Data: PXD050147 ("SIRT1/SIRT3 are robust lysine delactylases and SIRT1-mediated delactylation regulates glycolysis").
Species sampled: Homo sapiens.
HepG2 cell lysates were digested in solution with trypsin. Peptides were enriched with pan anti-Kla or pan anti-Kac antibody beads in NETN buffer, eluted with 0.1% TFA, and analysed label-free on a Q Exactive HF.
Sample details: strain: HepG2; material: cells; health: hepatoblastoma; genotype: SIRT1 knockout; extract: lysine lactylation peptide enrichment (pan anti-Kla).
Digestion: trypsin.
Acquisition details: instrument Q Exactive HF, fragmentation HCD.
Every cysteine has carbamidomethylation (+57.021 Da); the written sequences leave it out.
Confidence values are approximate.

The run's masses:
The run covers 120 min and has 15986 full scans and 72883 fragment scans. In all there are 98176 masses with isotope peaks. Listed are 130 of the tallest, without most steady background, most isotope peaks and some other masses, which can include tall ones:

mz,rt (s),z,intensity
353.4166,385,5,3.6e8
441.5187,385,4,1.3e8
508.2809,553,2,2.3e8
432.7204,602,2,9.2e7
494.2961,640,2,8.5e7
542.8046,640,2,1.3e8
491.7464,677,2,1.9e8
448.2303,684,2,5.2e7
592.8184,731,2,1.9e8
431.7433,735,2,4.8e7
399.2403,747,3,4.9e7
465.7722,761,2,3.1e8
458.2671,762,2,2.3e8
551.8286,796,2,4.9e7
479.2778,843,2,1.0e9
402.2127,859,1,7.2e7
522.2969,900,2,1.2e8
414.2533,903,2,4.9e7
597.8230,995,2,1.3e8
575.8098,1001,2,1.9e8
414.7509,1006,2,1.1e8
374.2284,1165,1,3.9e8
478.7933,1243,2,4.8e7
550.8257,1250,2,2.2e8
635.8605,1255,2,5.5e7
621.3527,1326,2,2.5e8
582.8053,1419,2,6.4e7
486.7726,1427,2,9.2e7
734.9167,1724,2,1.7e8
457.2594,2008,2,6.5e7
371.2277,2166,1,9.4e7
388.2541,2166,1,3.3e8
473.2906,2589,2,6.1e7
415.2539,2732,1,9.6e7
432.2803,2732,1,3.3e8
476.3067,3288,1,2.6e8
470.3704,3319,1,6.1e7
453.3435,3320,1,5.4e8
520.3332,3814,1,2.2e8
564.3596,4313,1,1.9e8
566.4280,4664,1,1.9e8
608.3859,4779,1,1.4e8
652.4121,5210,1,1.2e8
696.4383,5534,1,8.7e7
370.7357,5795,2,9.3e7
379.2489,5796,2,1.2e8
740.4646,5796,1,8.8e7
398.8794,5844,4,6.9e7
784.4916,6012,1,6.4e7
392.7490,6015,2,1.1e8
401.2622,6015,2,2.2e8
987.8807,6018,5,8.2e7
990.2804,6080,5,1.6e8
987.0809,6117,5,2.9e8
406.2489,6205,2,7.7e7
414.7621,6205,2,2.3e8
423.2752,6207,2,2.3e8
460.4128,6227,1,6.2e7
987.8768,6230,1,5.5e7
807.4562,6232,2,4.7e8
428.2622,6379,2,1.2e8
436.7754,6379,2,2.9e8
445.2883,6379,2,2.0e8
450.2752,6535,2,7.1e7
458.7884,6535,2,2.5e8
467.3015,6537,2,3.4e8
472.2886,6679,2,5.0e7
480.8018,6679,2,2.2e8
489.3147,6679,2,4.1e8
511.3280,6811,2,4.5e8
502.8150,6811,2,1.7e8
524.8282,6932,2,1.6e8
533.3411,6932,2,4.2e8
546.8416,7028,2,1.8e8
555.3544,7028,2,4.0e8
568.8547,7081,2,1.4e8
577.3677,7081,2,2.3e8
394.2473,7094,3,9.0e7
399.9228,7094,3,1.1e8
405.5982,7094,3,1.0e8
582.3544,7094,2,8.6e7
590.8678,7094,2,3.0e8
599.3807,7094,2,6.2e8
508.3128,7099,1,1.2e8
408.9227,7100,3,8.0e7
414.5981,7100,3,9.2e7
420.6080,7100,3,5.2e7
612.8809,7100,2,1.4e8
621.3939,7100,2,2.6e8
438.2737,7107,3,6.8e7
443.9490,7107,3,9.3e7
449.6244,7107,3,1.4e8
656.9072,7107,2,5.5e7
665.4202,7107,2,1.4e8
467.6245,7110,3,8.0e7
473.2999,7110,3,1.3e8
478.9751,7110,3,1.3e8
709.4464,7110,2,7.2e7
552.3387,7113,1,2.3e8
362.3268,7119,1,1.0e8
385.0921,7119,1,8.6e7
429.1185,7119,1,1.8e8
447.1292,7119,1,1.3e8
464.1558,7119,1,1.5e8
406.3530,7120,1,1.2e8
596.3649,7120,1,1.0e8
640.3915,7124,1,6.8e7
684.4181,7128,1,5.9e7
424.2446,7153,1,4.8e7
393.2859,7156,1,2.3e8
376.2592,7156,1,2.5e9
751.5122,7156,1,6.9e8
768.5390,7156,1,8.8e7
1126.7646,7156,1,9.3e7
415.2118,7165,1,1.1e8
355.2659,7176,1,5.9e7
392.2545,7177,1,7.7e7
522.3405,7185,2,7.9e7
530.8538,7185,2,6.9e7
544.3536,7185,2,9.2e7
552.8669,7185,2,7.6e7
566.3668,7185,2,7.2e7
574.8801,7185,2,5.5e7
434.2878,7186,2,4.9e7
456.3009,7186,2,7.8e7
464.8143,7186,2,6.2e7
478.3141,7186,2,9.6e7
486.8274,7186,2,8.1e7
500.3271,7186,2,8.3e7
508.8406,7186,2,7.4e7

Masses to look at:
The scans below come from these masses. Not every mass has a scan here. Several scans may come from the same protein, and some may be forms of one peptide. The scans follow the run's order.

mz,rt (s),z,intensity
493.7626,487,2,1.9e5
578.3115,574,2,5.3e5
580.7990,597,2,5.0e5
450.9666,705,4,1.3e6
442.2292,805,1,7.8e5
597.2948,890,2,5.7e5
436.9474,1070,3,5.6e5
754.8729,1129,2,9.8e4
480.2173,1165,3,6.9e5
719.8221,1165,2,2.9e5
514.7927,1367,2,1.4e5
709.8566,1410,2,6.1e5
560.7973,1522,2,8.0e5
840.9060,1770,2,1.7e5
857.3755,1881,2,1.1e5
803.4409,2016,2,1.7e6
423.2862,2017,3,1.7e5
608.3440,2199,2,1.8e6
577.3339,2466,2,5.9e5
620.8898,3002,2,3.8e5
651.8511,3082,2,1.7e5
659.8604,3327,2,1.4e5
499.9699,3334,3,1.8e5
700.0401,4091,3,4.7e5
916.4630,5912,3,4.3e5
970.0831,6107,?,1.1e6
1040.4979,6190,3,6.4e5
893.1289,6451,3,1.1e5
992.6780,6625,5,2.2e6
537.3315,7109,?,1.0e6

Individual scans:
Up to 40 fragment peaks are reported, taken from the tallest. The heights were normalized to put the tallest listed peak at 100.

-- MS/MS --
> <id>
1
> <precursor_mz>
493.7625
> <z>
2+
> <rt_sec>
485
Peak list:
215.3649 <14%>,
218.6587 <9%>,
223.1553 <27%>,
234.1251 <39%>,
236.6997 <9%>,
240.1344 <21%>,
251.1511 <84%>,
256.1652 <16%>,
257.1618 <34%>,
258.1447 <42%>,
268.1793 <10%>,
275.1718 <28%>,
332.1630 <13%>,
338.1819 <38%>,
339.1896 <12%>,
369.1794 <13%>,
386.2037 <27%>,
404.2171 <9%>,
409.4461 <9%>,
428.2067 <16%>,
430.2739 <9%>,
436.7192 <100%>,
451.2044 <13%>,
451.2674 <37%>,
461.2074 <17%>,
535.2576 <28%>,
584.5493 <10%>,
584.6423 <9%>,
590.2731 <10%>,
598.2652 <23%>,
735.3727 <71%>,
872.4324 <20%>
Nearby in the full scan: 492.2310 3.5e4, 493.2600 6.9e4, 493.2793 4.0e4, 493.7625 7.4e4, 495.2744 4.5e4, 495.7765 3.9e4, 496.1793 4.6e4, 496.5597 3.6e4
Proposed peptides:
  IHK(+72.02)MEQK with an M+1 precursor | 90%
Protein: LIM domain and actin-binding protein 1 (LIMA1, Q9UHB6)
Ions assigned:
a2: 223.1553
b2: 251.1511
y2-18: 257.1618
y2-17: 258.1447
y2: 275.1718
int(K(+72.02)M): 332.1630
int(HK(+72.02)): 338.1819
y3-18: 386.2037
y3: 404.2171
y6-17^2: 428.2067
y6^2: 436.7192
b3: 451.2674
int(K(+72.02)ME): 461.2074
y4: 535.2576
int(HK(+72.02)ME): 598.2652
y5: 735.3727
y6: 872.4324

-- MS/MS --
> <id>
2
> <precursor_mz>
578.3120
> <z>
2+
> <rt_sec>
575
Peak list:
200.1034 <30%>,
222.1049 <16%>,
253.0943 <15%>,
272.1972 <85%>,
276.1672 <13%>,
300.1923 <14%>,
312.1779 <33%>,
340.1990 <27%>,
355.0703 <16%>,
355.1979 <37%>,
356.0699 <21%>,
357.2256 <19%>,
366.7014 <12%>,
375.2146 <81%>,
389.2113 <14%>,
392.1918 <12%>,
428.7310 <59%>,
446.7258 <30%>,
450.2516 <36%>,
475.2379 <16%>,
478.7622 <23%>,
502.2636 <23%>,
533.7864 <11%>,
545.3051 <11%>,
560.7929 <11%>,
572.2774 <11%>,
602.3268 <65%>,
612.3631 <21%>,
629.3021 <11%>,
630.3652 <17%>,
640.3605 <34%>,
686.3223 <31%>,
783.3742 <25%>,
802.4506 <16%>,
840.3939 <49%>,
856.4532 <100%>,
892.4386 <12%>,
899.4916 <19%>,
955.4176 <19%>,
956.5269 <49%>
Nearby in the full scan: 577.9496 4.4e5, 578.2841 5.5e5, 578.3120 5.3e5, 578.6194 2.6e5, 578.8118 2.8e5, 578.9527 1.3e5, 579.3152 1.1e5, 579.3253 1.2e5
Proposed peptides:
  AQGPK(+72.02)GGGNAVK | 40%
Protein: Peptidyl-prolyl cis-trans isomerase NIMA-interacting 4 (PIN4, Q9Y237), if the peptide is right
Ions assigned:
b2: 200.1034
y3-17: 300.1923
int(GPK(+72.02)): 355.1979
y9^2: 450.2516
y10^2: 478.7622
y6: 545.3051
y7: 602.3268
y8: 802.4506
y9: 899.4916
y10: 956.5269

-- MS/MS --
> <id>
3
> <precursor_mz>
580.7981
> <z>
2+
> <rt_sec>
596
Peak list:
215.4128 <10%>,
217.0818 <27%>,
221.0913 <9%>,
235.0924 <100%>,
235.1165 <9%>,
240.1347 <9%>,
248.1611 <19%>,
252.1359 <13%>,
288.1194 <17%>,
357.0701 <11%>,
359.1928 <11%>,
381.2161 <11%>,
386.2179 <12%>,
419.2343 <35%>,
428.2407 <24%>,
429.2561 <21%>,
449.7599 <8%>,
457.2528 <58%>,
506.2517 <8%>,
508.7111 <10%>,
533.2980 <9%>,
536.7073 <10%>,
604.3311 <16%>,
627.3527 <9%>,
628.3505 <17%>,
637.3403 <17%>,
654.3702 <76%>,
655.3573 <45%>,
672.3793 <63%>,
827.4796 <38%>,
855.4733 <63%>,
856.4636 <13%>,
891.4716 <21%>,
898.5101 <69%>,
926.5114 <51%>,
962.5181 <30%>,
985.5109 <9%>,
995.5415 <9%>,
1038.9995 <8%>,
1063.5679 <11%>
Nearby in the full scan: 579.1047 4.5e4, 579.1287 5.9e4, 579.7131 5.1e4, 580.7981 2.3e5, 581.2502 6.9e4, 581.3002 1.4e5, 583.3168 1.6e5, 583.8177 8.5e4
Proposed peptides:
  RTQAPTK(+72.02)ASE | 90%
Protein: Large ribosomal subunit protein eL29 (RPL29, P47914)
Ions assigned:
y2-18: 217.0818
y2: 235.0924
y3-18: 288.1194
int(K(+72.02)AS): 359.1928
b3: 386.2179
b7-18^2: 419.2343
b7^2: 428.2407
a4: 429.2561
b4: 457.2528
y4: 506.2517
b6-18: 637.3403
b6: 655.3573
a7: 827.4796
b7: 855.4733
a8: 898.5101
b8: 926.5114
b9-18: 995.5415

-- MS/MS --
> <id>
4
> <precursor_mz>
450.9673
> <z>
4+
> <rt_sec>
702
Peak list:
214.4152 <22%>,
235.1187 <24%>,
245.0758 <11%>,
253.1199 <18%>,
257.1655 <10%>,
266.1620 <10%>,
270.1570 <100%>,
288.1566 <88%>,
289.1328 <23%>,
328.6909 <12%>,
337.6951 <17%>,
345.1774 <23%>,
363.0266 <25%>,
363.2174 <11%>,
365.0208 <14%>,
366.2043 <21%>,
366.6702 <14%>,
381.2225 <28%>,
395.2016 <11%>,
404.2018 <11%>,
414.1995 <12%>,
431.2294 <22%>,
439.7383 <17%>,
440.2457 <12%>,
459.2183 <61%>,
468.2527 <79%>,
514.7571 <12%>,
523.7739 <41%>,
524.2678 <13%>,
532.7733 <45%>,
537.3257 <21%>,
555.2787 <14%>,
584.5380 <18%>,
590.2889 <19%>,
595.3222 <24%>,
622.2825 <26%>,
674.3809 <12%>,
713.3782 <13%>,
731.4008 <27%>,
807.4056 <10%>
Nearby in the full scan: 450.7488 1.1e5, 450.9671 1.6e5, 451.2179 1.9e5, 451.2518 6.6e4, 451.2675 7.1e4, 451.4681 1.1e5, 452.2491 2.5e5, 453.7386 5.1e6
Proposed peptides:
  SK(+72.02)GNYDEGFGHRPHK | 60%
Protein: LIM domain and actin-binding protein 1 (LIMA1, Q9UHB6), if the peptide is right
Ions assigned:
int(PH): 235.1187
int(DE): 245.0758
y2-18: 266.1620
b2: 288.1566
y5^2: 337.6951
b3: 345.1774
y6^2: 366.2043
y3: 381.2225
y7-17^2: 431.2294
y7^2: 439.7383
b4: 459.2183
y8^2: 468.2527
y9-18^2: 523.7739
y9-17^2: 524.2678
y9^2: 532.7733
y4: 537.3257
y10^2: 590.2889
b5: 622.2825
y5: 674.3809
y6: 731.4008

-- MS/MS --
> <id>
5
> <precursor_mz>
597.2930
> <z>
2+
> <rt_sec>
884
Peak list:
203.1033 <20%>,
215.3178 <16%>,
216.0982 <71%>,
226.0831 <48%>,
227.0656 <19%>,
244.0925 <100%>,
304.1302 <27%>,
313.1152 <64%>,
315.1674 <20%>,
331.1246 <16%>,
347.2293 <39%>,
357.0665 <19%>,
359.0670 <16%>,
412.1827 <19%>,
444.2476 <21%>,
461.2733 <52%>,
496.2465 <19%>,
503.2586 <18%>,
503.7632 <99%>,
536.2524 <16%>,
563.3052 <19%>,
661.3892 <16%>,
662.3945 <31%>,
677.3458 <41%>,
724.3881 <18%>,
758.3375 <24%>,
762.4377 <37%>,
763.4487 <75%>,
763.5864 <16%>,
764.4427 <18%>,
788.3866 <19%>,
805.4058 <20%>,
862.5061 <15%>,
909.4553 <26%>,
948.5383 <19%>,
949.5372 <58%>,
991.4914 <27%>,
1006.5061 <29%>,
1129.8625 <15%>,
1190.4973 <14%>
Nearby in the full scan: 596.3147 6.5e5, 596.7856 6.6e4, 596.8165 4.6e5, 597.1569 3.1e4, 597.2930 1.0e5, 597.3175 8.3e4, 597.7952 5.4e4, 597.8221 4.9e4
Proposed peptides:
  TTWQNK(+72.02)ESK | 35%
  TTWQNKESK(+72.02) | 5%
The peaks do not settle the modification site.
Protein: LIM domain and actin-binding protein 1 (LIMA1, Q9UHB6), if the peptide is right
Ions assigned (top candidate):
b2: 203.1033
y7^2: 496.2465
y4: 563.3052
y5: 677.3458
y6-17: 788.3866
y6: 805.4058
y7: 991.4914

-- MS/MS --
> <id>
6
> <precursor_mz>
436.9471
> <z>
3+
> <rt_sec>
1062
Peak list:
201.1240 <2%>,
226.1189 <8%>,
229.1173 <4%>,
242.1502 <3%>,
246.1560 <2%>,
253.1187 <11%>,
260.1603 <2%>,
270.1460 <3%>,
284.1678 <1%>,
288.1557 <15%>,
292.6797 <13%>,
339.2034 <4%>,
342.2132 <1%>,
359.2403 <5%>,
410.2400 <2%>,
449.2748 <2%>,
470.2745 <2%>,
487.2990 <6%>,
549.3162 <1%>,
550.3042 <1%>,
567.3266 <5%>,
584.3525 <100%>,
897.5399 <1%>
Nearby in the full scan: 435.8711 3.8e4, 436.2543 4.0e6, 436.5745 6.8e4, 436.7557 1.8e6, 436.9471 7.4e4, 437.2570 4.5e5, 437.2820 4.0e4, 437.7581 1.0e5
Proposed peptides:
  ALVKPKEVKPK(+72.02) | 10%
  ALVKPK(+72.02)EVKPK | 10%
  ALVKPKEVK(+72.02)PK | 5%
The peaks do not settle the modification site.
Protein: Large ribosomal subunit protein eL29 (RPL29, P47914), if the peptide is right
Ions assigned (top candidate):
y1-18: 201.1240
y7^2: 449.2748
y7: 897.5399

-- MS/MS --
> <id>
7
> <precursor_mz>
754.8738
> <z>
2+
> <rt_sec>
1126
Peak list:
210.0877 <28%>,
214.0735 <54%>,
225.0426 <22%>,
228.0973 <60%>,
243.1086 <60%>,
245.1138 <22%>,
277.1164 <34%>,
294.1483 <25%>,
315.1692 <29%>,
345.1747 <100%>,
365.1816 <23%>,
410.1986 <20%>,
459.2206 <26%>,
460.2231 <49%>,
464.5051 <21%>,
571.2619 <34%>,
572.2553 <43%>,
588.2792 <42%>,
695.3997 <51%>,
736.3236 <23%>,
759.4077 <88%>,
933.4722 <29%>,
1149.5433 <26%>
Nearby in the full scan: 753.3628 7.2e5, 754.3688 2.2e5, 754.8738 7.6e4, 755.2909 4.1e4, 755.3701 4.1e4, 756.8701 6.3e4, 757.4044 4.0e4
Proposed peptides:
  ASSLSESSPPK(+72.02)AM(+15.99)K with an M+1 precursor | 40%
Protein: LIM domain and actin-binding protein 1 (LIMA1, Q9UHB6), if the peptide is right
Ions assigned:
b3-18: 228.0973
y2: 294.1483
y3: 365.1816
y6: 759.4077
y8: 933.4722
y10: 1149.5433

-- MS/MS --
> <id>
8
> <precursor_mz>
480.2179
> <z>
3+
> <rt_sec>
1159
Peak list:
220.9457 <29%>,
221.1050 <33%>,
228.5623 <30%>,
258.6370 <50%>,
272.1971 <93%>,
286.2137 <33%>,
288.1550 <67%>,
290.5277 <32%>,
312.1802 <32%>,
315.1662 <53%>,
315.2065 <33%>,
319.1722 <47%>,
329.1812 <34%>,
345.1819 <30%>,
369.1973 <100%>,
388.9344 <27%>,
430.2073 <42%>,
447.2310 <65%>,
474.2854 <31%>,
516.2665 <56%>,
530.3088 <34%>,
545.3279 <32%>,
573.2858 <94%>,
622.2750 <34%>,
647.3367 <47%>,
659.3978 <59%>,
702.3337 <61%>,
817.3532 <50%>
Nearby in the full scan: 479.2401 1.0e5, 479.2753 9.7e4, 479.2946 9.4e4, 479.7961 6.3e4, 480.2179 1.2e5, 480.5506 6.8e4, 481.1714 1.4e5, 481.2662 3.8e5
Proposed peptides:
  SK(+72.02)GNYDEGFGHR | 90%
Protein: LIM domain and actin-binding protein 1 (LIMA1, Q9UHB6)
Ions assigned:
b4-18^2: 221.1050
y4^2: 258.6370
b2: 288.1550
y2: 312.1802
b3: 345.1819
y3: 369.1973
y4: 516.2665
y5: 573.2858
b5: 622.2750
y6: 702.3337
y7: 817.3532

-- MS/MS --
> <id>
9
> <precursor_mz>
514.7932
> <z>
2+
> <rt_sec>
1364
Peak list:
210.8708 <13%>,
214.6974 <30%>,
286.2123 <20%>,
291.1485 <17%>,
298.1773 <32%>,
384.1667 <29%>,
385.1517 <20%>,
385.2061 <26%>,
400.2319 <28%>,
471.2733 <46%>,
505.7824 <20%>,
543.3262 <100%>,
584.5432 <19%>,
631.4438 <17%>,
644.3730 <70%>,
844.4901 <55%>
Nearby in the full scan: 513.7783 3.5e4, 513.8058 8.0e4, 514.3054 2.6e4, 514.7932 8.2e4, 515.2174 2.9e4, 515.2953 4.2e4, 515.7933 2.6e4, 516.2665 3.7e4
Proposed peptides:
  SPK(+72.02)TPTGLR | 90%
Protein: Nucleolar protein 8 (NOL8, Q76FK4)
Ions assigned:
int(PK(+72.02)): 298.1773
b3: 385.2061
y8^2: 471.2733
parent-18^2: 505.7824
y5: 543.3262
y6: 644.3730
y7: 844.4901

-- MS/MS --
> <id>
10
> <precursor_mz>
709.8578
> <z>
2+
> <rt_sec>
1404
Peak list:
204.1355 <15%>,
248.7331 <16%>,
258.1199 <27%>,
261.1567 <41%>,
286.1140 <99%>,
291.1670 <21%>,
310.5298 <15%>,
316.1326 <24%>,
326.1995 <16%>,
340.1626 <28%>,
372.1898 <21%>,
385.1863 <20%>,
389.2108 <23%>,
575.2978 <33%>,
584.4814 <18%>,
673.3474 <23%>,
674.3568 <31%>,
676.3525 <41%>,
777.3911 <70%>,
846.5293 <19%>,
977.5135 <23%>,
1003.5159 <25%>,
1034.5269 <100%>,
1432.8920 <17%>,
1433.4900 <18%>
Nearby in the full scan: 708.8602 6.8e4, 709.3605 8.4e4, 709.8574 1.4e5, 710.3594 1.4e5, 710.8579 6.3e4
Proposed peptides:
  NGNVGK(+72.02)TTWQNK | 75%
Protein: LIM domain and actin-binding protein 1 (LIMA1, Q9UHB6), if the peptide is right
Ions assigned:
a3: 258.1199
y2: 261.1567
b3: 286.1140
b7^2: 372.1898
b4: 385.1863
y3: 389.2108
y4: 575.2978
y5: 676.3525
y6: 777.3911
y7: 977.5135
y8: 1034.5269

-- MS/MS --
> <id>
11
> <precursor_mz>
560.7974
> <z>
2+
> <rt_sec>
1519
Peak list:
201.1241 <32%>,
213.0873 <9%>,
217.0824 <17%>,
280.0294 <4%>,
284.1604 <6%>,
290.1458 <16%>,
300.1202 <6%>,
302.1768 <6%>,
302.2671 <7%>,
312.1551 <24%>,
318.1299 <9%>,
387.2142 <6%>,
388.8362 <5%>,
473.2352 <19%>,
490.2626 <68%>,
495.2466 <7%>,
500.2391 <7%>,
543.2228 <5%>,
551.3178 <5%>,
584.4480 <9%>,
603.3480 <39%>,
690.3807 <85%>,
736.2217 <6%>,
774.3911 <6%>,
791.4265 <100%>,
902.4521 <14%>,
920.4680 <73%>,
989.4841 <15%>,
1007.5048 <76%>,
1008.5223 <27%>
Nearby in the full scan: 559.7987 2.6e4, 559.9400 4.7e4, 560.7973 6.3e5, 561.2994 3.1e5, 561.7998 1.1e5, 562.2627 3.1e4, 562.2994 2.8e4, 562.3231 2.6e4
Proposed peptides:
  LSETSIK(+72.02)DR | 75%
Protein: LIM domain and actin-binding protein 1 (LIMA1, Q9UHB6), if the peptide is right
Ions assigned:
b2: 201.1241
int(SE): 217.0824
y2: 290.1458
int(SET-18): 300.1202
y4^2: 302.1768
b3-18: 312.1551
int(SET): 318.1299
y6-18^2: 387.2142
y3-17: 473.2352
y3: 490.2626
y8-18^2: 495.2466
b5-18: 500.2391
y4: 603.3480
y5: 690.3807
y6: 791.4265
y7-18: 902.4521
y7: 920.4680
y8-18: 989.4841
y8: 1007.5048

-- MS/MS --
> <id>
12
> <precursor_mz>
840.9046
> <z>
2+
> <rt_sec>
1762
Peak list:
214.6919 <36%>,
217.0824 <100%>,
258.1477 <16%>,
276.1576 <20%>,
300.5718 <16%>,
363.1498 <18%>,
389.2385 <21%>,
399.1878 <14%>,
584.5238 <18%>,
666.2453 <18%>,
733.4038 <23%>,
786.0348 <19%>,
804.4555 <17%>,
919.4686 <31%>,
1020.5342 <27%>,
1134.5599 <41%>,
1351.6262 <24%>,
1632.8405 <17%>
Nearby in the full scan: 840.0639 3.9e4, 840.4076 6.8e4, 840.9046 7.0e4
Proposed peptides:
  SEISENTDASGK(+72.02)IEK with an M+1 precursor | 90%
Protein: LIM domain and actin-binding protein 1 (LIMA1, Q9UHB6)
Ions assigned:
b2: 217.0824
y2-18: 258.1477
y2: 276.1576
y3: 389.2385
b4-18: 399.1878
y6: 733.4038
y7: 804.4555
y8: 919.4686
y9: 1020.5342
y10: 1134.5599

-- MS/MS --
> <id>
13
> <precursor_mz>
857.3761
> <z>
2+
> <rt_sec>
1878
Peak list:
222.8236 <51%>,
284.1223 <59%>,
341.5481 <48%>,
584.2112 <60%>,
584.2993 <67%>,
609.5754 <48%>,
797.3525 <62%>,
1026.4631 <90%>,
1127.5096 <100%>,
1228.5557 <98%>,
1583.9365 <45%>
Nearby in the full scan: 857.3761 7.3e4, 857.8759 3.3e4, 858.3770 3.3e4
Proposed peptides:
  SDGPETTTQCK(+72.02)FDR | 40%
Protein: Nucleolar protein 8 (NOL8, Q76FK4), if the peptide is right
Ions assigned:
int(GPE): 284.1223
y5: 797.3525
y7: 1026.4631
y8: 1127.5096
y9: 1228.5557

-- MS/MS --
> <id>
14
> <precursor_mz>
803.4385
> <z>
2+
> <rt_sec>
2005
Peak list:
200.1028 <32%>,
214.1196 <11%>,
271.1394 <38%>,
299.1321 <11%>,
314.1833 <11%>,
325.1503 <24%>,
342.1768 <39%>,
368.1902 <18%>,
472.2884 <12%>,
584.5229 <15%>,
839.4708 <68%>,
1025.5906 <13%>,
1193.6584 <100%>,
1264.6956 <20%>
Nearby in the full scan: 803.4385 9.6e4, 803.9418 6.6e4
Proposed peptides:
  AQAAAPASVPAQAPK(+72.02)R | 40%
Protein: Large ribosomal subunit protein eL29 (RPL29, P47914), if the peptide is right
Ions assigned:
b2: 200.1028
int(AAA): 214.1196
b3: 271.1394
a4: 314.1833
b4-17: 325.1503
b4: 342.1768
int(PAQA): 368.1902
y3: 472.2884
y7: 839.4708
y11: 1193.6584
y12: 1264.6956

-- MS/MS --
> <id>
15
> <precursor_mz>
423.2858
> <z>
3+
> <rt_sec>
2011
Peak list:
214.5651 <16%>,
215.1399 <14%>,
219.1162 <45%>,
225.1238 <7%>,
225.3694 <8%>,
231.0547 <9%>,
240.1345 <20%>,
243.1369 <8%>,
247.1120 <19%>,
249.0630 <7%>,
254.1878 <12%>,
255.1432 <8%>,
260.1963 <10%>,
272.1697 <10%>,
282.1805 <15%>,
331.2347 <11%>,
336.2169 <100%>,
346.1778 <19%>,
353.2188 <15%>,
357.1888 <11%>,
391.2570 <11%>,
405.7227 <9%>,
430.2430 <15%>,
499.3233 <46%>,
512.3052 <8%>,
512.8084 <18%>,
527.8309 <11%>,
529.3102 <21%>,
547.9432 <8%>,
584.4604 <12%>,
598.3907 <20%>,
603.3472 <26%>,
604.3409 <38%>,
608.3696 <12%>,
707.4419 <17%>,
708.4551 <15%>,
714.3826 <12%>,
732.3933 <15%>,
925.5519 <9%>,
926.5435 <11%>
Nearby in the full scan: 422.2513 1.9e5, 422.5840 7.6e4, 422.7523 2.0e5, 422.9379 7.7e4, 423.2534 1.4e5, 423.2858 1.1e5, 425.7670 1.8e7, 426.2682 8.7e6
Proposed peptides: no reliable match

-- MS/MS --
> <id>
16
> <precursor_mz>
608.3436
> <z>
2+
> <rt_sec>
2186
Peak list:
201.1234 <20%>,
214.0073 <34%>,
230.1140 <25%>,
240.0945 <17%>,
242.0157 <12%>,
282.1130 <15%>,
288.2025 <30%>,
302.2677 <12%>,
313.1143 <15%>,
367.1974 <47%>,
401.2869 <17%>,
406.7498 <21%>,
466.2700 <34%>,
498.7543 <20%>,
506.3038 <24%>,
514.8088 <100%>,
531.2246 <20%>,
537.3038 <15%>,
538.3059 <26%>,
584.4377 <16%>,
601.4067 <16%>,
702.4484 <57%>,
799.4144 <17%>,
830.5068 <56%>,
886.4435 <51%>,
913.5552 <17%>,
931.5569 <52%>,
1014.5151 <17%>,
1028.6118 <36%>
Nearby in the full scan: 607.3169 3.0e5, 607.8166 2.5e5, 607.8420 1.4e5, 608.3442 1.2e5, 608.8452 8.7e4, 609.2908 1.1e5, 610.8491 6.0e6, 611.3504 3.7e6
Proposed peptides:
  GEPTQTK(+72.02)ILR with an M+1 precursor | 90%
Protein: LIM domain and actin-binding protein 1 (LIMA1, Q9UHB6)
Ions assigned:
int(TQ): 230.1140
y2: 288.2025
y3: 401.2869
y6-18^2: 406.7498
y8^2: 514.8088
y4: 601.4067
y5: 702.4484
y6: 830.5068
y7-18: 913.5552
y7: 931.5569
y8: 1028.6118

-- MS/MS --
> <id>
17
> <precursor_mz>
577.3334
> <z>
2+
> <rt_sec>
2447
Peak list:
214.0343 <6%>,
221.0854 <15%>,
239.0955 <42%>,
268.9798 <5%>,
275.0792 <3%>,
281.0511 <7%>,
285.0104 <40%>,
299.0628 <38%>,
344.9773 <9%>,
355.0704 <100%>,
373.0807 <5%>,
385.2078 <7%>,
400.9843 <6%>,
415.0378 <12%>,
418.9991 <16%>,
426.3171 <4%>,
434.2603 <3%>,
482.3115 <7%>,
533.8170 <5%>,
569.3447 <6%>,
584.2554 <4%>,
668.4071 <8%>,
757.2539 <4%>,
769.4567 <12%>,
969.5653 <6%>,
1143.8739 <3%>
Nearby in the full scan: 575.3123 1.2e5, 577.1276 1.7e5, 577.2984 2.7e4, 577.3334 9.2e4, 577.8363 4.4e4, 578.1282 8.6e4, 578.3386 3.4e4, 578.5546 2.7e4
Proposed peptides:
  SPK(+72.02)TVSPPIR | 40%
Protein: LIM domain and actin-binding protein 1 (LIMA1, Q9UHB6), if the peptide is right
Ions assigned:
b3: 385.2078
y4: 482.3115
y9^2: 533.8170
y5: 569.3447
y6: 668.4071
y7: 769.4567
y8: 969.5653

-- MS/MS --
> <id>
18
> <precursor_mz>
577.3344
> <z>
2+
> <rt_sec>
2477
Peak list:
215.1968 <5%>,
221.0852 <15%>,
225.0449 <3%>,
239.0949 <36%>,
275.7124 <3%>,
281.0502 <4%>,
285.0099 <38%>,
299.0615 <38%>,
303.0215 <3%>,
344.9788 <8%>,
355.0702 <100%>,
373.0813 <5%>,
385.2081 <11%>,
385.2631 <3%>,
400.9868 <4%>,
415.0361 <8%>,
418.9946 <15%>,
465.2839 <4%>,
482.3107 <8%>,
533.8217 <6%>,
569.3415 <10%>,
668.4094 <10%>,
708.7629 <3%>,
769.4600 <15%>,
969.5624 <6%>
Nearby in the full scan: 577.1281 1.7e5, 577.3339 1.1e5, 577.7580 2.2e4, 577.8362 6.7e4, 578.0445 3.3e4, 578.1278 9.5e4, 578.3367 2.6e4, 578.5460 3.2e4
Proposed peptides:
  SPK(+72.02)TVSPPIR | 75%
Protein: LIM domain and actin-binding protein 1 (LIMA1, Q9UHB6), if the peptide is right
Ions assigned:
b3: 385.2081
y3: 385.2631
y4-17: 465.2839
y4: 482.3107
y9^2: 533.8217
y5: 569.3415
y6: 668.4094
y7: 769.4600
y8: 969.5624

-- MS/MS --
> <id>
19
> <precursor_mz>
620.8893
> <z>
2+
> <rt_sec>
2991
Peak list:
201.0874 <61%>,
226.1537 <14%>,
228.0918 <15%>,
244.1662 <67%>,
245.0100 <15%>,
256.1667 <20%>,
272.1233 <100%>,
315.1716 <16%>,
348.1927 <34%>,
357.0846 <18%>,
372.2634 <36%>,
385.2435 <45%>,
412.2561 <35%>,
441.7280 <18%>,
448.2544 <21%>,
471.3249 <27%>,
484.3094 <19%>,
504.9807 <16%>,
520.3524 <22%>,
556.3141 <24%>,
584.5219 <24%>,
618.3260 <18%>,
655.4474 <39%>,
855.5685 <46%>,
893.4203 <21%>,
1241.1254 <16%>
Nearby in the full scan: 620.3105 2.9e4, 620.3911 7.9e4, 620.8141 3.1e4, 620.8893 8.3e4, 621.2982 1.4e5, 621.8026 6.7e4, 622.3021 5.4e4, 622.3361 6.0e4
Proposed peptides:
  AEAIK(+72.02)ALVKPK with an M+1 precursor | 90%
Protein: Large ribosomal subunit protein eL29 (RPL29, P47914)
Ions assigned:
b2: 201.0874
y2-18: 226.1537
y2: 244.1662
b3: 272.1233
y3: 372.2634
int(AIK(+72.02)): 385.2435
y4: 471.3249
y9^2: 520.3524
y6: 655.4474
y7: 855.5685

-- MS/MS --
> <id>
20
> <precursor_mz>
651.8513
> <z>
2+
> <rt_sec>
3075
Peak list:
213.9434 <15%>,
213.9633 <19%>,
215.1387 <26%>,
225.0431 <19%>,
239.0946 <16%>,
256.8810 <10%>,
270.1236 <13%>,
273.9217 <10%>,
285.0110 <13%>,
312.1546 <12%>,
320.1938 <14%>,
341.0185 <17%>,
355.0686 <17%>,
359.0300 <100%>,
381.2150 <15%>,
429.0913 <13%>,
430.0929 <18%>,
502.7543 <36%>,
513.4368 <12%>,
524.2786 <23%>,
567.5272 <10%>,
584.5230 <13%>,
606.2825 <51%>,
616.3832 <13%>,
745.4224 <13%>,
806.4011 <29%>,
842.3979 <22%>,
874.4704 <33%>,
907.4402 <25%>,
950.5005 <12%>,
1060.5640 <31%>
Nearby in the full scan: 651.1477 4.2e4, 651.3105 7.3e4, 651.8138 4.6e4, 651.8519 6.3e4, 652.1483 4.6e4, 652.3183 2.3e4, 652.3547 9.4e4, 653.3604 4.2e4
Proposed peptides:
  ELSVEEQIK(+72.02)R | 35%
Protein: LIM domain and actin-binding protein 1 (LIMA1, Q9UHB6), if the peptide is right
Ions assigned:
a2: 215.1387
b3-18: 312.1546
y4: 616.3832
y5: 745.4224
y6: 874.4704
y8: 1060.5640

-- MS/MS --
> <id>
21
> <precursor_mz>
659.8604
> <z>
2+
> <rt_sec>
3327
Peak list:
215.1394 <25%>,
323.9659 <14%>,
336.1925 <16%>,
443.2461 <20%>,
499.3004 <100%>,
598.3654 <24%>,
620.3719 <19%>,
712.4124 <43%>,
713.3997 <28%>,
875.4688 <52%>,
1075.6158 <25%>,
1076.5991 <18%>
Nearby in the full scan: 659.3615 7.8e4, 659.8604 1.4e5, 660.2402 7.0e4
Proposed peptides:
  IEK(+72.02)YNVPLNR with an M+1 precursor | 40%
Protein: LIM domain and actin-binding protein 1 (LIMA1, Q9UHB6), if the peptide is right
Ions assigned:
a2: 215.1394
b3: 443.2461
y4: 499.3004
y5: 598.3654
y6: 712.4124
y7: 875.4688

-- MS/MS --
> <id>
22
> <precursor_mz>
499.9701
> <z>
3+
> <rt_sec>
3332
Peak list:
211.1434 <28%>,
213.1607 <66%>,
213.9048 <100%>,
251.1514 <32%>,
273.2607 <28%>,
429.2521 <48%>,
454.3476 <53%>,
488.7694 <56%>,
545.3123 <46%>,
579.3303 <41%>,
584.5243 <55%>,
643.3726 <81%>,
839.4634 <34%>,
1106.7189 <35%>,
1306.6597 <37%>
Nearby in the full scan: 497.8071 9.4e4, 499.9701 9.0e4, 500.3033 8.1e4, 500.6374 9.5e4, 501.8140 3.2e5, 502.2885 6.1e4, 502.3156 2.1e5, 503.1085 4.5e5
Proposed peptides:
  VLPVLHLK(+72.02)NQHK | 30%
Protein: Nucleolar protein 8 (NOL8, Q76FK4), if the peptide is right
Ions assigned:
b2: 213.1607
y10^3: 429.2521
y7^2: 488.7694
y8^2: 545.3123
y10^2: 643.3726

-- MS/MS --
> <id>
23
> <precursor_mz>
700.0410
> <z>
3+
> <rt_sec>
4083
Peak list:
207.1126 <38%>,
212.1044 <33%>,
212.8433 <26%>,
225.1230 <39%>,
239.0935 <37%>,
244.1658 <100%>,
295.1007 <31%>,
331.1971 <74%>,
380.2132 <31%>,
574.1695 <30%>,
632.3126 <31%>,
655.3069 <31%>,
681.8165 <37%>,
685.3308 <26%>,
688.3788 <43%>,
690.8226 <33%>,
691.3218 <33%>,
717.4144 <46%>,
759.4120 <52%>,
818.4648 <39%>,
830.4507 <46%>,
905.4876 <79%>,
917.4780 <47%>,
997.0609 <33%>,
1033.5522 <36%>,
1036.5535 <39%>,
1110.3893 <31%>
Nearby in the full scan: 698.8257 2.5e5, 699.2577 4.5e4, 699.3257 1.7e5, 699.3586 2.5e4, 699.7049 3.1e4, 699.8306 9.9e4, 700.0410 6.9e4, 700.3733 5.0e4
Proposed peptides:
  SRPFTVAASFQSTSVK(+72.02)SPK with an M+1 precursor | 90%
Protein: LIM domain and actin-binding protein 1 (LIMA1, Q9UHB6)
Ions assigned:
y2: 244.1658
y3: 331.1971
b7^2: 380.2132
b6: 688.3788
y6: 717.4144
b7: 759.4120
y7: 818.4648
b8: 830.4507
y8: 905.4876
b9: 917.4780
y9: 1033.5522

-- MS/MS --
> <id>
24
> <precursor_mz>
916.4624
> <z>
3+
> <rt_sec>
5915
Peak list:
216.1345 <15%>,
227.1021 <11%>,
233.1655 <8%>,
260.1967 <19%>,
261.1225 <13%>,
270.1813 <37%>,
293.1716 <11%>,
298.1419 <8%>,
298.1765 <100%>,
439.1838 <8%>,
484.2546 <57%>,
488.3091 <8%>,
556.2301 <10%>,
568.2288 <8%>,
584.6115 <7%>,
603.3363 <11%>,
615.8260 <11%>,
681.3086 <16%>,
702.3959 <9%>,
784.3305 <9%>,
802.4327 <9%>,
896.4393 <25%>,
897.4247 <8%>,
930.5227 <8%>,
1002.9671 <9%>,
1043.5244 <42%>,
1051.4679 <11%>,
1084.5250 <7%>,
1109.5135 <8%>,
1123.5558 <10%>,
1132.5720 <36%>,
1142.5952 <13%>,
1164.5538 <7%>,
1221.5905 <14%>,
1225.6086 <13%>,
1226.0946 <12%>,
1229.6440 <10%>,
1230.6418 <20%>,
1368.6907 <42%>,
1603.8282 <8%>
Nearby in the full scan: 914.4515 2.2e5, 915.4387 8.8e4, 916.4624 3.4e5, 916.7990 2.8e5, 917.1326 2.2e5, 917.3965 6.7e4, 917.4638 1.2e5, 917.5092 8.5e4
Proposed peptides:
  PK(+72.02)WPPEDEISKPEVPEDVDLDLK | 90%
Protein: LIM domain and actin-binding protein 1 (LIMA1, Q9UHB6)
Ions assigned:
int(SK): 216.1345
int(PE): 227.1021
y2: 260.1967
a2: 270.1813
b2: 298.1765
int(PPED): 439.1838
b3: 484.2546
y4: 488.3091
int(PPEDE): 568.2288
y5: 603.3363
int(PPEDEI): 681.3086
y6: 702.3959
y9: 1043.5244
b8: 1051.4679
y20-18^2: 1123.5558
y20^2: 1132.5720
y10: 1142.5952
b9: 1164.5538
y21^2: 1225.6086
y12: 1368.6907

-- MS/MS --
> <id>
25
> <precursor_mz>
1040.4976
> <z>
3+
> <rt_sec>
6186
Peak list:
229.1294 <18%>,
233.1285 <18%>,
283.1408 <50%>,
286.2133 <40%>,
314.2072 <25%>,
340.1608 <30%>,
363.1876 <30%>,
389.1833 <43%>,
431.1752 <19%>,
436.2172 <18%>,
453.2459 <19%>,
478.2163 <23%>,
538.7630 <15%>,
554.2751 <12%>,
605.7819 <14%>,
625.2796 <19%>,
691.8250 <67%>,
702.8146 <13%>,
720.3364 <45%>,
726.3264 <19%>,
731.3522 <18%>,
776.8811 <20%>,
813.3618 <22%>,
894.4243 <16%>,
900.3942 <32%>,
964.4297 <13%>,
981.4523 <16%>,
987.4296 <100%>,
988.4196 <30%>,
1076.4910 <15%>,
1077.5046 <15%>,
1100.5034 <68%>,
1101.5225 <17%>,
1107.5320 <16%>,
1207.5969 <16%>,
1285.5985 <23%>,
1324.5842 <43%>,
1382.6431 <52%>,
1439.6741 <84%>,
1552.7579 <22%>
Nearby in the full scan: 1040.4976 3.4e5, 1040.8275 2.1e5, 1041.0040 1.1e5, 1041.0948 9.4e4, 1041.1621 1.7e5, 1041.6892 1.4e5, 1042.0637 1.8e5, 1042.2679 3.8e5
Proposed peptides:
  K(+72.02)ISENSYSLDDLEIGPGQLSSSTFDSEK with an M+1 precursor | 90%
Protein: LIM domain and actin-binding protein 1 (LIMA1, Q9UHB6)
Ions assigned:
int(PGQ): 283.1408
a2: 286.2133
b2: 314.2072
int(GPGQ): 340.1608
y3: 363.1876
int(SLDD): 431.1752
y4: 478.2163
b9-18^2: 538.7630
y11-18^2: 605.7819
y5: 625.2796
y13^2: 691.8250
y14^2: 720.3364
y6: 726.3264
b6: 731.3522
y15^2: 776.8811
y7: 813.3618
b7: 894.4243
y8: 900.3942
b8-17: 964.4297
b8: 981.4523
y9: 987.4296
b9-17: 1077.5046
y10: 1100.5034
b20-17^2: 1101.5225
y12: 1285.5985
b11: 1324.5842
y13: 1382.6431
y14: 1439.6741
y15: 1552.7579

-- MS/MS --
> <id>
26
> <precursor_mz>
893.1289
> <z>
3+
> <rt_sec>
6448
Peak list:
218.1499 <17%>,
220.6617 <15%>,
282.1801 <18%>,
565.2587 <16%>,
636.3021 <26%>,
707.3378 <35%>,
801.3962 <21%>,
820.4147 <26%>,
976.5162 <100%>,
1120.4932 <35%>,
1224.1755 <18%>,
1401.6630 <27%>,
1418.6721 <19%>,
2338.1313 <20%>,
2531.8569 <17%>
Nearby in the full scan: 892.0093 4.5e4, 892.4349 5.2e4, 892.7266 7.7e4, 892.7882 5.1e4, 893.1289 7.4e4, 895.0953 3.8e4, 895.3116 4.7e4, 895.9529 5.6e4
Proposed peptides:
  ETPHSPGVEDAPIAK(+72.02)VGVLAASMEAK with an M+1 precursor | 40%
Protein: LIM domain and actin-binding protein 1 (LIMA1, Q9UHB6), if the peptide is right
Ions assigned:
y2: 218.1499
int(API): 282.1801
y5: 565.2587
y6: 636.3021
y7: 707.3378
b15^2: 801.3962
y8: 820.4147
y10: 976.5162
b11: 1120.4932
b14: 1401.6630

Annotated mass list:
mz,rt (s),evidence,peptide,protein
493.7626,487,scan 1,IHK(+72.02)MEQK with an M+1 precursor,LIMA1
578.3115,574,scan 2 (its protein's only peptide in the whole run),AQGPK(+72.02)GGGNAVK (only a guess),"PIN4, if the peptide is right (rests on one peptide)"
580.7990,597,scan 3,RTQAPTK(+72.02)ASE,RPL29
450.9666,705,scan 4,SK(+72.02)GNYDEGFGHRPHK (uncertain),"LIMA1, if the peptide is right"
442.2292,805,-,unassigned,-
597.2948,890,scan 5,TTWQNK(+72.02)ESK (only a guess),"LIMA1, if the peptide is right"
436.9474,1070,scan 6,ALVKPKEVKPK(+72.02) (only a guess),"RPL29, if the peptide is right"
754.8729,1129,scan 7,ASSLSESSPPK(+72.02)AM(+15.99)K with an M+1 precursor (only a guess),"LIMA1, if the peptide is right"
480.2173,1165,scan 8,SK(+72.02)GNYDEGFGHR,LIMA1
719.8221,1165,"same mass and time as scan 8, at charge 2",SK(+72.02)GNYDEGFGHR,LIMA1
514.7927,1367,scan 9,SPK(+72.02)TPTGLR,NOL8
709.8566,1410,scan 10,NGNVGK(+72.02)TTWQNK (uncertain),"LIMA1, if the peptide is right"
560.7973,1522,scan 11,LSETSIK(+72.02)DR (uncertain),"LIMA1, if the peptide is right"
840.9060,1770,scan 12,SEISENTDASGK(+72.02)IEK with an M+1 precursor,LIMA1
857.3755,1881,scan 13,SDGPETTTQCK(+72.02)FDR (only a guess),"NOL8, if the peptide is right"
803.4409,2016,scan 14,AQAAAPASVPAQAPK(+72.02)R (only a guess),"RPL29, if the peptide is right"
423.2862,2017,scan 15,unassigned,-
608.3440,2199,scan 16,GEPTQTK(+72.02)ILR with an M+1 precursor,LIMA1
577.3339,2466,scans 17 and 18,SPK(+72.02)TVSPPIR (uncertain),"LIMA1, if the peptide is right"
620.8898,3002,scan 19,AEAIK(+72.02)ALVKPK with an M+1 precursor,RPL29
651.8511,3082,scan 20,ELSVEEQIK(+72.02)R (only a guess),"LIMA1, if the peptide is right"
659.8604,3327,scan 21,IEK(+72.02)YNVPLNR with an M+1 precursor (only a guess),"LIMA1, if the peptide is right"
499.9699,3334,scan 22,VLPVLHLK(+72.02)NQHK (only a guess),"NOL8, if the peptide is right"
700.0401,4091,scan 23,SRPFTVAASFQSTSVK(+72.02)SPK with an M+1 precursor,LIMA1
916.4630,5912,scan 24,PK(+72.02)WPPEDEISKPEVPEDVDLDLK,LIMA1
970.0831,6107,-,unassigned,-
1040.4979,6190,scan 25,K(+72.02)ISENSYSLDDLEIGPGQLSSSTFDSEK with an M+1 precursor,LIMA1
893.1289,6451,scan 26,ETPHSPGVEDAPIAK(+72.02)VGVLAASMEAK with an M+1 precursor (only a guess),"LIMA1, if the peptide is right"
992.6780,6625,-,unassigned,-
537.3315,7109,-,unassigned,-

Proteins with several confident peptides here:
- Scans 1, 8, 12, 16, 23, 24 and 25: 7 peptides of LIM domain and actin-binding protein 1 (LIMA1, Q9UHB6). These scans cover residues 175-189, 204-213, 223-250, 300-306, 448-459, 554-576 and 588-606 of its 759 residues. Scans 4, 5, 7, 10, 11, 17, 18, 20, 21 and 26 may belong here too.
- Scans 3 and 19: 2 peptides of Large ribosomal subunit protein eL29 (RPL29, P47914). These scans cover residues 69-79 and 150-159 of its 159 residues. Scans 6 and 14 may belong here too.